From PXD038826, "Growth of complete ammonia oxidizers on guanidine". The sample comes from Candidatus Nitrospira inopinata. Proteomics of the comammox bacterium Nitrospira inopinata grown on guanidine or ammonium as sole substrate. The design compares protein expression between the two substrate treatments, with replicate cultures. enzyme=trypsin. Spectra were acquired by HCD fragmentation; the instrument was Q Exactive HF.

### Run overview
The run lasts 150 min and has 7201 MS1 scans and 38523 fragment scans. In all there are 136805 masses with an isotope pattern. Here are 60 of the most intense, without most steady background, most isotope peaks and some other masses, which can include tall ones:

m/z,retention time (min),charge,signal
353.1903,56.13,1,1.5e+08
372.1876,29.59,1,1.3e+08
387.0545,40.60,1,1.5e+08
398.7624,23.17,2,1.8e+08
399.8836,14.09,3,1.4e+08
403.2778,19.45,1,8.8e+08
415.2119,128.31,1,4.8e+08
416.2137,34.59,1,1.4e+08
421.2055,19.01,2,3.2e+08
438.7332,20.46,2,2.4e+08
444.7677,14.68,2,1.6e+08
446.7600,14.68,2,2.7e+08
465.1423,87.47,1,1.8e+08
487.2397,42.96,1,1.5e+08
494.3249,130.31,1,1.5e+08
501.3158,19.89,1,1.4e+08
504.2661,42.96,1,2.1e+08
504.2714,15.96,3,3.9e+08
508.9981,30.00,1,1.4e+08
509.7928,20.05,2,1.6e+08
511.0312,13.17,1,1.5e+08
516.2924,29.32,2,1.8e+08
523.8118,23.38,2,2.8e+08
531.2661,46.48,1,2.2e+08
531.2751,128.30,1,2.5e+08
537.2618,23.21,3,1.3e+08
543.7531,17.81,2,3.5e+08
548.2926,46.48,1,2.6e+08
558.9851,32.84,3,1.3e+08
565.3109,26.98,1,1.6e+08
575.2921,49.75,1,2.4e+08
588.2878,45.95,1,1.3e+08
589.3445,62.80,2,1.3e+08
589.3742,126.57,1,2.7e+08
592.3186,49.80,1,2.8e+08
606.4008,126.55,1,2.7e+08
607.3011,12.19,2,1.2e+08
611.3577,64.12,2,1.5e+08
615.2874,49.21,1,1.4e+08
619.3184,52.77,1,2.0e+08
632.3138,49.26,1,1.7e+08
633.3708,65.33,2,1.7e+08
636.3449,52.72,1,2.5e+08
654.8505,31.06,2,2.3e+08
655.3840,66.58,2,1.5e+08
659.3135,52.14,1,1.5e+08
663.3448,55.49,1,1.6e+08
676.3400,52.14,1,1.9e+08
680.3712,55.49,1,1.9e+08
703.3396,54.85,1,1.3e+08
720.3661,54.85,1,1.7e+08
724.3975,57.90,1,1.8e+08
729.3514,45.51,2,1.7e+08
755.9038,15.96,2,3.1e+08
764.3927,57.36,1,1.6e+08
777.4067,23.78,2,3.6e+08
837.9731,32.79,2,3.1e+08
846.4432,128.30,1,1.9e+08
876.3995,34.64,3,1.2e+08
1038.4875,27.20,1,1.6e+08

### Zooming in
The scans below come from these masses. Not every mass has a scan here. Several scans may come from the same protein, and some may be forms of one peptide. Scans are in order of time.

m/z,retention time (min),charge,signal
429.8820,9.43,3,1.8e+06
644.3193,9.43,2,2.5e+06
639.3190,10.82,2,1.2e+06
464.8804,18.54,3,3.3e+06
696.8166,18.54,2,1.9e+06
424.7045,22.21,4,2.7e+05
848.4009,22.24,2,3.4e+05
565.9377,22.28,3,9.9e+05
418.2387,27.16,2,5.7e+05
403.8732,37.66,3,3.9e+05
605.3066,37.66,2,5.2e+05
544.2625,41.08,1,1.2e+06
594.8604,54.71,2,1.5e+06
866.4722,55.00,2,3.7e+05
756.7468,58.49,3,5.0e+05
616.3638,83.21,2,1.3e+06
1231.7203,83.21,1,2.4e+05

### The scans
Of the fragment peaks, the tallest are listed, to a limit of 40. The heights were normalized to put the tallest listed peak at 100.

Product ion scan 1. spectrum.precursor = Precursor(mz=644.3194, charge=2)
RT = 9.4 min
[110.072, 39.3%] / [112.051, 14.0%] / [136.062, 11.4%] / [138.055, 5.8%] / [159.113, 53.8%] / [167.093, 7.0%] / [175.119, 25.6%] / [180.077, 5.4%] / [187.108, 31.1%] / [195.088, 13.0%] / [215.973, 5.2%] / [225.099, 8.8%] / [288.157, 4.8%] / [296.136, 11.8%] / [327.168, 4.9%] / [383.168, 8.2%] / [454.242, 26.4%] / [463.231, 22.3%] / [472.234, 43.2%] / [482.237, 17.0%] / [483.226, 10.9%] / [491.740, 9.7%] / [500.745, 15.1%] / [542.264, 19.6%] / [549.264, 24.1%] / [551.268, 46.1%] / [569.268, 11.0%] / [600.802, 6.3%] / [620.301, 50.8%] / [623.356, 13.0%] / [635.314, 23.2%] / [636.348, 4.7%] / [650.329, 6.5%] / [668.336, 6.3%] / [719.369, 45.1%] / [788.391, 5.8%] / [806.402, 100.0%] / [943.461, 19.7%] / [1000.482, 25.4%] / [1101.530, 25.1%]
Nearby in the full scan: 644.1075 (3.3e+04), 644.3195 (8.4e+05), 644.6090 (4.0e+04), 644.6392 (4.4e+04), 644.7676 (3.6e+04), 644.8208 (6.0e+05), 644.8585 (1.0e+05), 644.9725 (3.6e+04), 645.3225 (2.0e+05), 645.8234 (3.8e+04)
Candidates:
* SVTGHSVAGSTER: 99%
Identified fragments:
| m/z | ion |
|---|---|
| 806.402 | y8 |
| 159.113 | a2 |
| 620.301 | y6 |
| 551.268 | y11^2+ |
| 719.369 | y7 |
| 472.234 | y9^2+ |
| 110.072 | imm H |
| 187.108 | b2 |
| 454.242 | a5 |
| 175.119 | y1 |
| 1000.482 | y10 |
| 1101.530 | y11 |
| 549.264 | y5 |
| 635.314 | parent-18^2+ |
| 463.231 | y9-18^2+ |
| 943.461 | y9 |
| 542.264 | y11-18^2+ |
| 482.237 | b5 |
| 500.745 | y10^2+ |
| 195.088 | internal-GH |
| 296.136 | internal-TGH |
| 569.268 | b6 |
| 491.740 | y10-18^2+ |
| 225.099 | internal-HS |
| 383.168 | internal-TGHS |
| 167.093 | internal-GH-28 |
| 650.329 | b7-18 |
| 668.336 | b7 |
| 600.802 | y12^2+ |
| 788.391 | y8-18 |
| 327.168 | b4-18 |
| 288.157 | b3 |

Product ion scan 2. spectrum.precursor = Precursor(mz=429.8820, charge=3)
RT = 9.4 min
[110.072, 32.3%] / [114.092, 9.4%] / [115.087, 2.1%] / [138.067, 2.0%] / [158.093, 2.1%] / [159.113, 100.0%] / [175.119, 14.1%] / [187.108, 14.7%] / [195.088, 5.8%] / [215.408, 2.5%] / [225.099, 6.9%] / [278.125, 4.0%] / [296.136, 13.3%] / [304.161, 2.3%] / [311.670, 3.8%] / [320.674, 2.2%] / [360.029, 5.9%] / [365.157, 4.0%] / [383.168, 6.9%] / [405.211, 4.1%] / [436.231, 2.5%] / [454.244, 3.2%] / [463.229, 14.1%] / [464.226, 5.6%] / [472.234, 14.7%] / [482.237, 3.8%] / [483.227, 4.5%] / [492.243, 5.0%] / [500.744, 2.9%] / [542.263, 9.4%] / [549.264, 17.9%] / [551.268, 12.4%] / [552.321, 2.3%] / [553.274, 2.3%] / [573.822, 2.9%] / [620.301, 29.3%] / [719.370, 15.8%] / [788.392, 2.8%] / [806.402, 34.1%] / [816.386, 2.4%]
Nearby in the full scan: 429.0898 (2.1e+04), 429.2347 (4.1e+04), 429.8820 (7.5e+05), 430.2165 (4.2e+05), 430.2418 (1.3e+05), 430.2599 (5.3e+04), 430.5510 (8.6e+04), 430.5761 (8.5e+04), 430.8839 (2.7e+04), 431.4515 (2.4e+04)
The same neutral mass as scan 1, at another charge and at about the same time. Recurring here: scan 1's y1, y5, y6, y7, y8, y9^2+, y10^2+ and y11^2+.
Candidates:
* SVTGHSVAGSTER: 99%
Identified fragments:
| m/z | ion |
|---|---|
| 159.113 | a2 |
| 806.402 | y8 |
| 110.072 | imm H |
| 620.301 | y6 |
| 549.264 | y5 |
| 719.370 | y7 |
| 472.234 | y9^2+ |
| 187.108 | b2 |
| 463.229 | y9-18^2+ |
| 175.119 | y1 |
| 296.136 | internal-TGH |
| 551.268 | y11^2+ |
| 542.263 | y11-18^2+ |
| 225.099 | internal-HS |
| 383.168 | internal-TGHS |
| 195.088 | internal-GH |
| 464.226 | b5-18 |
| 492.243 | y4 |
| 405.211 | y3 |
| 278.125 | internal-TGH-18 |
| 482.237 | b5 |
| 454.244 | a5 |
| 500.744 | y10^2+ |
| 788.392 | y8-18 |
| 304.161 | y2 |
| 158.093 | y1-17 |

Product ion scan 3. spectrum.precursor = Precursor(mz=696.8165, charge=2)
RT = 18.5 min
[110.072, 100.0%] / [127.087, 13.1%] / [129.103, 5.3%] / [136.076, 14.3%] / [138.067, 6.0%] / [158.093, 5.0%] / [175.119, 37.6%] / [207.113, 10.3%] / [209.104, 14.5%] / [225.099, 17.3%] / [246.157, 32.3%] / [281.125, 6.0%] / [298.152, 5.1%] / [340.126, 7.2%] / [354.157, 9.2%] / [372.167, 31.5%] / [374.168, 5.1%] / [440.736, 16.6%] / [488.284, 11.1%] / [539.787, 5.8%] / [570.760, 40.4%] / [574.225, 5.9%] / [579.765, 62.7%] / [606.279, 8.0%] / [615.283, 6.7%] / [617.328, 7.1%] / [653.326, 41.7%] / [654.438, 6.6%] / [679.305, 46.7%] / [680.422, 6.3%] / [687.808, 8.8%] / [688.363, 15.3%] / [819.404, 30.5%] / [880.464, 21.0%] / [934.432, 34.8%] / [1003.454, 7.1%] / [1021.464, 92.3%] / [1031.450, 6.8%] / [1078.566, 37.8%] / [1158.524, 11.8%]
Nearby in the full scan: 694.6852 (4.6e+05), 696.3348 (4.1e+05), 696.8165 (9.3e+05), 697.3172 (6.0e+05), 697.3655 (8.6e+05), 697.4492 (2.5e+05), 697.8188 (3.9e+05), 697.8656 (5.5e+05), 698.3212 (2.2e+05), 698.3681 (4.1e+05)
Candidates:
* YAHSDMAELEAR: 99%
Identified fragments:
| m/z | ion |
|---|---|
| 110.072 | imm H |
| 1021.464 | y9 |
| 579.765 | y10^2+ |
| 570.760 | y10-18^2+ |
| 175.119 | y1 |
| 934.432 | y8 |
| 246.157 | y2 |
| 372.167 | b3 |
| 819.404 | y7 |
| 225.099 | internal-HS |
| 688.363 | y6 |
| 209.104 | internal-AH |
| 136.076 | imm Y |
| 1158.524 | y10 |
| 488.284 | y4 |
| 207.113 | a2 |
| 354.157 | b3-18 |
| 687.808 | parent-18^2+ |
| 606.279 | y11-18^2+ |
| 340.126 | internal-HSD |
| 1003.454 | y9-18 |
| 617.328 | y5 |
| 615.283 | y11^2+ |
| 574.225 | b5 |
| 158.093 | y1-17 |

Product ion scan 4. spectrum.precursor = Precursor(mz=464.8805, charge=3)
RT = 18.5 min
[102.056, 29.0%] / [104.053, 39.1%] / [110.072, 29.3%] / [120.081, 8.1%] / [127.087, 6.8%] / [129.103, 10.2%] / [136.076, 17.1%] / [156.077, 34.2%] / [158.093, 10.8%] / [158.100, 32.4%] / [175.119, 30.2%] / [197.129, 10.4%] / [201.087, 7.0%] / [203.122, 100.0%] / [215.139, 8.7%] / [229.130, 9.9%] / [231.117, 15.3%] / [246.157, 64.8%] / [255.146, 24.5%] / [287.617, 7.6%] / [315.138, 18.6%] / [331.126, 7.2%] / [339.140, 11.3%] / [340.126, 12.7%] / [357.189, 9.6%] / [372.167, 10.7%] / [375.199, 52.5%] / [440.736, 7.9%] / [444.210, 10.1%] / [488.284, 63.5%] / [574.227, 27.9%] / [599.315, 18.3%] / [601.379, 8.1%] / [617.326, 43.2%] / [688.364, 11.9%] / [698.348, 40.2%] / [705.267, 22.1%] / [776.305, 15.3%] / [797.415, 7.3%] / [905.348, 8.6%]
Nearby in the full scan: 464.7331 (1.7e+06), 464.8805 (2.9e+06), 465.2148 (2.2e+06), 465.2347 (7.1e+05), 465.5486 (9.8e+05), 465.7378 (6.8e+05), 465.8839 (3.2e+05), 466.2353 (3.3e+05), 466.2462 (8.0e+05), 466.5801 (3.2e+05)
The same neutral mass as scan 3, at another charge and at about the same time. The peaks in common include that scan's b3, b5, y1, y2, y4, y5 and y6.
Candidates:
* YAHSDMAELEAR: 99%
Identified fragments:
| m/z | ion |
|---|---|
| 246.157 | y2 |
| 488.284 | y4 |
| 375.199 | y3 |
| 617.326 | y5 |
| 104.053 | imm M |
| 175.119 | y1 |
| 110.072 | imm H |
| 102.056 | imm E |
| 574.227 | b5 |
| 705.267 | b6 |
| 599.315 | y5-18 |
| 136.076 | imm Y |
| 776.305 | b7 |
| 340.126 | internal-HSD |
| 688.364 | y6 |
| 158.093 | y1-17 |
| 372.167 | b3 |
| 229.130 | y2-17 |
| 357.189 | y3-18 |
| 905.348 | b8 |
| 287.617 | b5^2+ |
| 201.087 | internal-AE |

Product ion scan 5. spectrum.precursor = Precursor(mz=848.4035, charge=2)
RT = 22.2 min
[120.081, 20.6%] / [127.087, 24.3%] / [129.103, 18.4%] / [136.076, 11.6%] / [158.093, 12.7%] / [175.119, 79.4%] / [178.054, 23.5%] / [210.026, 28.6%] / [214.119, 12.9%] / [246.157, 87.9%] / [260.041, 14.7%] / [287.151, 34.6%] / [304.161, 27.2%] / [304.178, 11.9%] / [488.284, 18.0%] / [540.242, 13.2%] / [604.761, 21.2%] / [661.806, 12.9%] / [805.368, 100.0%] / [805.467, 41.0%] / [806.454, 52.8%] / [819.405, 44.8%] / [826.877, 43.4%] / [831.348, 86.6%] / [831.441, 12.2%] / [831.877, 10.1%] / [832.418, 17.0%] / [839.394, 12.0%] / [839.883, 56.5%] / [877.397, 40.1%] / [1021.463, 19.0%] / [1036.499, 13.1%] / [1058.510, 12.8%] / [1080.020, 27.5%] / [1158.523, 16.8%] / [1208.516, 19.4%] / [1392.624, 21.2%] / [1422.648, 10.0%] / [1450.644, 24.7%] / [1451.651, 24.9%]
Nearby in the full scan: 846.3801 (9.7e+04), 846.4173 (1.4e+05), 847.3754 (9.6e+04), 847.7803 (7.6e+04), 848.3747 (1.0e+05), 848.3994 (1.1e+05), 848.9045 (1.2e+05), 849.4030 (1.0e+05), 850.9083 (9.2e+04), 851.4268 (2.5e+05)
Compared with scan 4, the neutral mass is about 303.17 Da heavier. The peaks in common include that scan's y1, y2 and y4. Moved by the same mass: that scan's b5 to 877.397 (b7 here), b8 to 1208.516 (b10 here).
Candidates:
* FRYAHSDMAELEAR: 99%
Identified fragments:
| m/z | ion |
|---|---|
| 246.157 | y2 |
| 175.119 | y1 |
| 839.883 | parent-17^2+ |
| 819.405 | y7 |
| 877.397 | b7 |
| 287.151 | b2-17 |
| 1451.651 | b12 isotope |
| 1450.644 | b12 |
| 604.761 | b10^2+ |
| 1392.624 | y12 |
| 120.081 | imm F |
| 1208.516 | b10 |
| 1021.463 | y9 |
| 488.284 | y4 |
| 1158.523 | y10 |
| 540.242 | b9^2+ |
| 158.093 | y1-17 |
| 839.394 | parent-18^2+ |
| 304.178 | b2 |
| 136.076 | imm Y |
| 1422.648 | a12 |

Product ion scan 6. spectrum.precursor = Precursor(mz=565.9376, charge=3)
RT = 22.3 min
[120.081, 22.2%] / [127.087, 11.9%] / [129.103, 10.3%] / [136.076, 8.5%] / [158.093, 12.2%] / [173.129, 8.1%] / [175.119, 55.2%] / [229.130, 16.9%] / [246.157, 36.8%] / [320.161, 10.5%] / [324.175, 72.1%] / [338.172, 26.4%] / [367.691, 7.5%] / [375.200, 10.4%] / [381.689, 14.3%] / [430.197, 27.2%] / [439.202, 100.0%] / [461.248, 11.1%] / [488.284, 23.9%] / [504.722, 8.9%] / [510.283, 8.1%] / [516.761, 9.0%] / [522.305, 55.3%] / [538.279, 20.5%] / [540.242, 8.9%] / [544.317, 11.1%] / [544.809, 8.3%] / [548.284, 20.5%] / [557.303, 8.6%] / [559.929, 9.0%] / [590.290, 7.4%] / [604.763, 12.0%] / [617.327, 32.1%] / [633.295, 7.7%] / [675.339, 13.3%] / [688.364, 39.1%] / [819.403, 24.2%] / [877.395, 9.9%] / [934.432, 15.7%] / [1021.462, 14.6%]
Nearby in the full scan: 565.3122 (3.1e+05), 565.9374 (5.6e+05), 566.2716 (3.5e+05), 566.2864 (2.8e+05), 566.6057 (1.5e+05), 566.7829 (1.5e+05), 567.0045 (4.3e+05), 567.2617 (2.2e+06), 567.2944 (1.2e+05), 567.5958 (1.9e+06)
Same neutral mass as scan 5, in a different charge state and at about the same time. The peaks in common include that scan's b7, b9^2+, b10^2+, y1, y2, y4, y7 and y9.
Candidates:
* FRYAHSDMAELEAR: 99%
Identified fragments:
| m/z | ion |
|---|---|
| 439.202 | b7^2+ |
| 175.119 | y1 |
| 688.364 | y6 |
| 246.157 | y2 |
| 617.327 | y5 |
| 430.197 | b7-18^2+ |
| 338.172 | b5^2+ |
| 819.403 | y7 |
| 488.284 | y4 |
| 120.081 | imm F |
| 538.279 | b4 |
| 229.130 | y2-17 |
| 934.432 | y8 |
| 1021.462 | y9 |
| 381.689 | b6^2+ |
| 675.339 | b5 |
| 158.093 | y1-17 |
| 604.763 | b10^2+ |
| 375.200 | y3 |
| 877.395 | b7 |
| 559.929 | parent-18^3+ |
| 540.242 | b9^2+ |
| 504.722 | b8^2+ |
| 136.076 | imm Y |
| 510.283 | a4 |

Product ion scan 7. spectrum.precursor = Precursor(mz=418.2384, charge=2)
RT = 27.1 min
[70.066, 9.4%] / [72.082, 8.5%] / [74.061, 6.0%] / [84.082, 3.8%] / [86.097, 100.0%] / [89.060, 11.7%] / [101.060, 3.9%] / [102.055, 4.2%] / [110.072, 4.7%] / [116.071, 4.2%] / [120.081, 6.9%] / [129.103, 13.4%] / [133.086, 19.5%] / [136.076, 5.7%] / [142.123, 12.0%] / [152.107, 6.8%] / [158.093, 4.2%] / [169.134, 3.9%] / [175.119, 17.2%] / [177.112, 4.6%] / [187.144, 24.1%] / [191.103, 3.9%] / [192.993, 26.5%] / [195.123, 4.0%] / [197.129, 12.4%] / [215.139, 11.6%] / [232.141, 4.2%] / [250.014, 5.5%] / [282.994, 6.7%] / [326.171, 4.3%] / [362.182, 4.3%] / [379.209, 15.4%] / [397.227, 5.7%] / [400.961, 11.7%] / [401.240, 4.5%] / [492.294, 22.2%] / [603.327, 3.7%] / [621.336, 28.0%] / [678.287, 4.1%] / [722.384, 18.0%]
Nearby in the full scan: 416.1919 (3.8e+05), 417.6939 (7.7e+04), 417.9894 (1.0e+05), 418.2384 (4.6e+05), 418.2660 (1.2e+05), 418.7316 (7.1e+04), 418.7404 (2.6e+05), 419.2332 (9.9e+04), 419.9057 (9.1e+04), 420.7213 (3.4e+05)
Candidates:
* LTELGFR: 95%
Identified fragments:
| m/z | ion |
|---|---|
| 86.097 | imm L/I |
| 621.336 | y5 |
| 187.144 | a2 |
| 492.294 | y4 |
| 722.384 | y6 |
| 175.119 | y1 |
| 379.209 | y3 |
| 197.129 | b2-18 |
| 215.139 | b2 |
| 120.081 | imm F |
| 74.061 | imm T |
| 326.171 | b3-18 |
| 362.182 | y3-17 |
| 102.055 | imm E |
| 158.093 | y1-17 |
| 603.327 | y5-18 |

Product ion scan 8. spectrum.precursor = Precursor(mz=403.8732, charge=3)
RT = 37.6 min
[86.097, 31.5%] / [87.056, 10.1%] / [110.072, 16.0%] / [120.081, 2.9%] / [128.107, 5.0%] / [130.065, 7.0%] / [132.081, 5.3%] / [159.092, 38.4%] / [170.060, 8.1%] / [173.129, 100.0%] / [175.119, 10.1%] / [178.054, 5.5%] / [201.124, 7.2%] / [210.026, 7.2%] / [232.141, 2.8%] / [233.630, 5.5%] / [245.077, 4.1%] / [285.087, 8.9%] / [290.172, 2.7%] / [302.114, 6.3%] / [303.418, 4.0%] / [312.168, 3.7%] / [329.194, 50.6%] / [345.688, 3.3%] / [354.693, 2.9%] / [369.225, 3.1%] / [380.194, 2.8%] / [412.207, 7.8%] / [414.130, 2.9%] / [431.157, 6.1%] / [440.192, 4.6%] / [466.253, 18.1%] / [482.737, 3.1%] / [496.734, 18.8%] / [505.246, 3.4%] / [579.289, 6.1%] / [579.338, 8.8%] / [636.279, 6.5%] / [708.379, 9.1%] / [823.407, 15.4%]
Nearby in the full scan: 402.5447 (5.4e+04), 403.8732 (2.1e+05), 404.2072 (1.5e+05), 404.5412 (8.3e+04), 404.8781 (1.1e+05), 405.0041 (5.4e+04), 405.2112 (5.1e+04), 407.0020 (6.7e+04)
Candidates:
* SLWDELHPGR: 99%
Identified fragments:
| m/z | ion |
|---|---|
| 173.129 | a2 |
| 329.194 | y3 |
| 159.092 | imm W |
| 86.097 | imm L/I |
| 496.734 | y8-17^2+ |
| 466.253 | y4 |
| 110.072 | imm H |
| 823.407 | y7 |
| 175.119 | y1 |
| 708.379 | y6 |
| 579.338 | y5 |
| 412.207 | y7^2+ |
| 201.124 | b2 |
| 302.114 | internal-WD |
| 431.157 | internal-WDE |
| 233.630 | y4^2+ |
| 245.077 | internal-DE |
| 312.168 | y3-17 |
| 505.246 | y8^2+ |
| 345.688 | y6-18^2+ |
| 354.693 | y6^2+ |
| 380.194 | internal-ELH |
| 232.141 | y2 |
| 290.172 | y5^2+ |

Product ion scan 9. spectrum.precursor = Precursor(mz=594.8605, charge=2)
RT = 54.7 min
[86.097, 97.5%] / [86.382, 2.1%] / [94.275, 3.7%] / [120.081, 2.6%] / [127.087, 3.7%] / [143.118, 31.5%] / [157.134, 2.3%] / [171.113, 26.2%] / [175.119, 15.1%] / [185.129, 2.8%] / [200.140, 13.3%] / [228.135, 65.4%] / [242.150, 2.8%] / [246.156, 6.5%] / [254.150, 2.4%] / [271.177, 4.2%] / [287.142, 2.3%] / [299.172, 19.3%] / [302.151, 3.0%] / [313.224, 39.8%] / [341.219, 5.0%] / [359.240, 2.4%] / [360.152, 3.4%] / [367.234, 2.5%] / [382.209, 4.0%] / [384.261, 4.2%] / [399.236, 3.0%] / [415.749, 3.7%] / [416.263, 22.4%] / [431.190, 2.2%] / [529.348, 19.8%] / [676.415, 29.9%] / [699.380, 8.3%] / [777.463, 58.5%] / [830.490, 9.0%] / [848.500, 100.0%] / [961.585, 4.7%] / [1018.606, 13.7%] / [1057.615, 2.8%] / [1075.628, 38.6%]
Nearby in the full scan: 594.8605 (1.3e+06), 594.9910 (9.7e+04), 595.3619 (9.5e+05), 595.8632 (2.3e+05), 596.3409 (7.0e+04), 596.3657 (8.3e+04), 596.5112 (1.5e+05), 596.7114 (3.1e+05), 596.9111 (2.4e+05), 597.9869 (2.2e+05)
Candidates:
* IGGIATFLGIAR: 99%
Identified fragments:
| m/z | ion |
|---|---|
| 848.500 | y8 |
| 86.097 | imm L/I |
| 228.135 | b3 |
| 777.463 | y7 |
| 313.224 | a4 |
| 1075.628 | y11 |
| 143.118 | a2 |
| 676.415 | y6 |
| 171.113 | b2 |
| 416.263 | y4 |
| 529.348 | y5 |
| 299.172 | internal-GGIA |
| 175.119 | y1 |
| 1018.606 | y10 |
| 200.140 | a3 |
| 246.156 | y2 |
| 341.219 | b4 |
| 961.585 | y9 |
| 415.749 | y8-18^2+ |
| 399.236 | y4-17 |
| 242.150 | internal-GIA |
| 185.129 | internal-IA |
| 1057.615 | y11-18 |
| 120.081 | imm F |
| 359.240 | y3 |
| 157.134 | internal-IA-28 |

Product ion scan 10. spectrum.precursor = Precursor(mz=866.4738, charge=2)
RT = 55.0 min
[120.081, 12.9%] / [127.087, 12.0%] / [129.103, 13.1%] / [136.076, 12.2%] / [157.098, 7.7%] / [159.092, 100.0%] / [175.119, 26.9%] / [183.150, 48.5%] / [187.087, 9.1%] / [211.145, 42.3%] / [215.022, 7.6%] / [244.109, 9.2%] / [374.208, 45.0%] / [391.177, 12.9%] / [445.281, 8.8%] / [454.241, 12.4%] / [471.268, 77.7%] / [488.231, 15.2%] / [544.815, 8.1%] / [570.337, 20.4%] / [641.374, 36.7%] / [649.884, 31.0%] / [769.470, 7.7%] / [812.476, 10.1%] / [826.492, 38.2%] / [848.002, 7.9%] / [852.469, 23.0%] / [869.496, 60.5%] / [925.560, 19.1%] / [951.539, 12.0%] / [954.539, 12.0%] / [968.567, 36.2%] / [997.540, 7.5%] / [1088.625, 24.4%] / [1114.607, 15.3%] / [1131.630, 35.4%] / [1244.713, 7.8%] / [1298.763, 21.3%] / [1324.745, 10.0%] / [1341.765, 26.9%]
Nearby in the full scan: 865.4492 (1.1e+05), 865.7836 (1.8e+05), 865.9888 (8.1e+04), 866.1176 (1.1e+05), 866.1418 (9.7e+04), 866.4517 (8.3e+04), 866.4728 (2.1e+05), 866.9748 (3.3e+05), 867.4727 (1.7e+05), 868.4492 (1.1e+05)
Candidates:
* FGWPIYVGK[Carbamyl]AVPAGAR: 90%
Identified fragments:
| m/z | ion |
|---|---|
| 159.092 | imm W |
| 471.268 | y5 |
| 869.496 | y9 |
| 183.150 | internal-PI-28 |
| 374.208 | internal-PIY |
| 211.145 | internal-PI |
| 641.374 | y7 |
| 968.567 | y10 |
| 1131.630 | y11 |
| 175.119 | y1 |
| 1341.765 | y13 |
| 852.469 | y9-17 |
| 570.337 | y6 |
| 1114.607 | y11-17 |
| 488.231 | b4 |
| 129.103 | internal-VG-28 |
| 391.177 | b3 |
| 120.081 | imm F |
| 454.241 | y5-17 |
| 136.076 | imm Y |
| 951.539 | y10-17 |
| 812.476 | y8 |
| 1324.745 | y13-17 |
| 244.109 | internal-GW |
| 187.087 | b2-18 |
| 1244.713 | y12 |
| 157.098 | internal-VG |

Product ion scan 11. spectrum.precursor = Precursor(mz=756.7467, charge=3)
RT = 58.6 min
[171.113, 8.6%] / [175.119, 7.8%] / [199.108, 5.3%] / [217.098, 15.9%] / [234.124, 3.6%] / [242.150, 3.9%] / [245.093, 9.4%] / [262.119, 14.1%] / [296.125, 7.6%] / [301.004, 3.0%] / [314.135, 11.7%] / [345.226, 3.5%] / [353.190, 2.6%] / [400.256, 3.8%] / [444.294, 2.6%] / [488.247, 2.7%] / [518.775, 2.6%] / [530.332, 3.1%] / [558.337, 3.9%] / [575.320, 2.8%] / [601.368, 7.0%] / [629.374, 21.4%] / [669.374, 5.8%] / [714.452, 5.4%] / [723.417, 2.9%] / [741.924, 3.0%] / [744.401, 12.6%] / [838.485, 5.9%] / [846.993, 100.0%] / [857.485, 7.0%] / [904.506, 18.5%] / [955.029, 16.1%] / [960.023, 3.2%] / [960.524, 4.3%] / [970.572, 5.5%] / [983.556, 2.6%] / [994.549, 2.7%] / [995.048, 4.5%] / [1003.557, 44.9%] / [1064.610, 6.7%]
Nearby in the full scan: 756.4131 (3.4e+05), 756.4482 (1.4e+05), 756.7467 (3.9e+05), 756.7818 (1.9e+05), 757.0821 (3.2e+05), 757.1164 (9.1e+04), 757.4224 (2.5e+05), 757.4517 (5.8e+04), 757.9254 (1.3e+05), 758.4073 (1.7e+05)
Candidates:
* FNPTDPINRLELLDANVIGR as its M+1 isotope: 99%
Identified fragments:
| m/z | ion |
|---|---|
| 846.993 | y15^2+ |
| 1003.557 | y18^2+ |
| 629.374 | y6 |
| 904.506 | y16^2+ |
| 955.029 | y17^2+ |
| 262.119 | b2 |
| 744.401 | y7 |
| 314.135 | internal-PTD |
| 245.093 | b2-17 |
| 171.113 | internal-IG |
| 175.119 | y1 |
| 296.125 | internal-PTD-18 |
| 857.485 | y8 |
| 838.485 | y15-17^2+ |
| 669.374 | y18^3+ |
| 970.572 | y9 |
| 199.108 | internal-PT |
| 995.048 | y18-17^2+ |
| 558.337 | y5 |
| 234.124 | a2 |
| 345.226 | y3 |
| 741.924 | y13^2+ |
| 723.417 | internal-PINRLE |
| 994.549 | y18-18^2+ |
| 444.294 | y4 |

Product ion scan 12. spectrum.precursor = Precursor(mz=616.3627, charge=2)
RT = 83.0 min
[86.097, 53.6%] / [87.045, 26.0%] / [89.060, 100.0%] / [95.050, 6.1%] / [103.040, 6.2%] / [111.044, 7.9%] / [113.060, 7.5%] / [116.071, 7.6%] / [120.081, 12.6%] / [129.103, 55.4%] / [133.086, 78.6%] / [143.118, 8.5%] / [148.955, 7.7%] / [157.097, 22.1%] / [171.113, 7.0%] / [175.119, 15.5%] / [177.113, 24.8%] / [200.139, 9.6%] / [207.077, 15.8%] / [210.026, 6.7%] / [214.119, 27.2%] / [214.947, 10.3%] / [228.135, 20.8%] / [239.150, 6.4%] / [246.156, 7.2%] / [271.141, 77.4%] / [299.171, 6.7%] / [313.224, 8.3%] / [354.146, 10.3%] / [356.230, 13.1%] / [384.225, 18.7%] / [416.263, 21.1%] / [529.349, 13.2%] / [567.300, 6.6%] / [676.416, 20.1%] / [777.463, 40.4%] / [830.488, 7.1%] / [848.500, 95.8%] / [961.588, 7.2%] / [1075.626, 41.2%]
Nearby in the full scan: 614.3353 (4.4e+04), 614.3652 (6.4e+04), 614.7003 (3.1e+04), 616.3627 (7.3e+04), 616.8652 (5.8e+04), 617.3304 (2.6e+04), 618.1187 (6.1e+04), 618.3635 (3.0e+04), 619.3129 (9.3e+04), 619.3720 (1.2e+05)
Relative to scan 9, the neutral mass is about 43.00 Da heavier. The peaks in common include that scan's y2, y4, y5, y6, y7, y8, y9 and y11. Moved by the same mass: that scan's b2 to 214.119, b3 to 271.141, b4 to 384.225.
Candidates:
* [Carbamyl]-IGGIATFLGIAR: 90%
Identified fragments:
| m/z | ion |
|---|---|
| 848.500 | y8 |
| 271.141 | b3 |
| 129.103 | a1 |
| 86.097 | imm L/I |
| 1075.626 | y11 |
| 777.463 | y7 |
| 214.119 | b2 |
| 157.097 | b1 |
| 416.263 | y4 |
| 228.135 | internal-GGI |
| 676.416 | y6 |
| 384.225 | b4 |
| 175.119 | y1 |
| 529.349 | y5 |
| 356.230 | a4 |
| 120.081 | imm F |
| 143.118 | internal-GI-28 |
| 961.588 | y9 |
| 246.156 | y2 |
| 830.488 | y8-18 |
| 171.113 | internal-GI |
| 299.171 | internal-GGIA |

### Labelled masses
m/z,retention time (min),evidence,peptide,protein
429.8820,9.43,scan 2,SVTGHSVAGSTER,TolB protein (A0A0S4KSI6)
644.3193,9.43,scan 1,SVTGHSVAGSTER,TolB protein (A0A0S4KSI6)
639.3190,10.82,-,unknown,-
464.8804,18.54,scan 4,YAHSDMAELEAR,kbl
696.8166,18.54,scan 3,YAHSDMAELEAR,kbl
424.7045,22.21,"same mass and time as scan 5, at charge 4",FRYAHSDMAELEAR,kbl
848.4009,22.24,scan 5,FRYAHSDMAELEAR,kbl
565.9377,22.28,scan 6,FRYAHSDMAELEAR,kbl
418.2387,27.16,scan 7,LTELGFR,kbl
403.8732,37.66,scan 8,SLWDELHPGR,"Restriction endonuclease, type II, Eco29kI (A0A0S4KUN0)"
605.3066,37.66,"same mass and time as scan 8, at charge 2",SLWDELHPGR,"Restriction endonuclease, type II, Eco29kI (A0A0S4KUN0)"
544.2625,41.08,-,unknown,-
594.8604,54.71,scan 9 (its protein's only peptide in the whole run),IGGIATFLGIAR,Molybdopterin synthase catalytic subunit (A0A0S4KTK2) (rests on one peptide)
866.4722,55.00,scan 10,FGWPIYVGK[Carbamyl]AVPAGAR,"Restriction endonuclease, type II, Eco29kI (A0A0S4KUN0)"
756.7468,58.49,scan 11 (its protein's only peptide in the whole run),FNPTDPINRLELLDANVIGR as its M+1 isotope,Transporter (A0A0S4KLZ7) (rests on one peptide)
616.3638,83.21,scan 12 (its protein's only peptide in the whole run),[Carbamyl]-IGGIATFLGIAR,Molybdopterin synthase catalytic subunit (A0A0S4KTK2) (rests on one peptide)
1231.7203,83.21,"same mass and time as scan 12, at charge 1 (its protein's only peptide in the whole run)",[Carbamyl]-IGGIATFLGIAR,Molybdopterin synthase catalytic subunit (A0A0S4KTK2) (rests on one peptide)

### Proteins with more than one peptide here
- Scans 3, 4, 5, 6 and 7: 3 peptides of 2-amino-3-ketobutyrate coenzyme A ligase (kbl, A0A0S4KTX8, Candidatus Nitrospira). These scans cover residues 151-164 and 311-317 of its 396 residues.
- Scans 8 and 10: 2 peptides of Restriction endonuclease, type II, Eco29kI (NITINOP_2049, A0A0S4KUN0, Candidatus Nitrospira). These scans cover residues 71-86 and 171-180 of its 226 residues.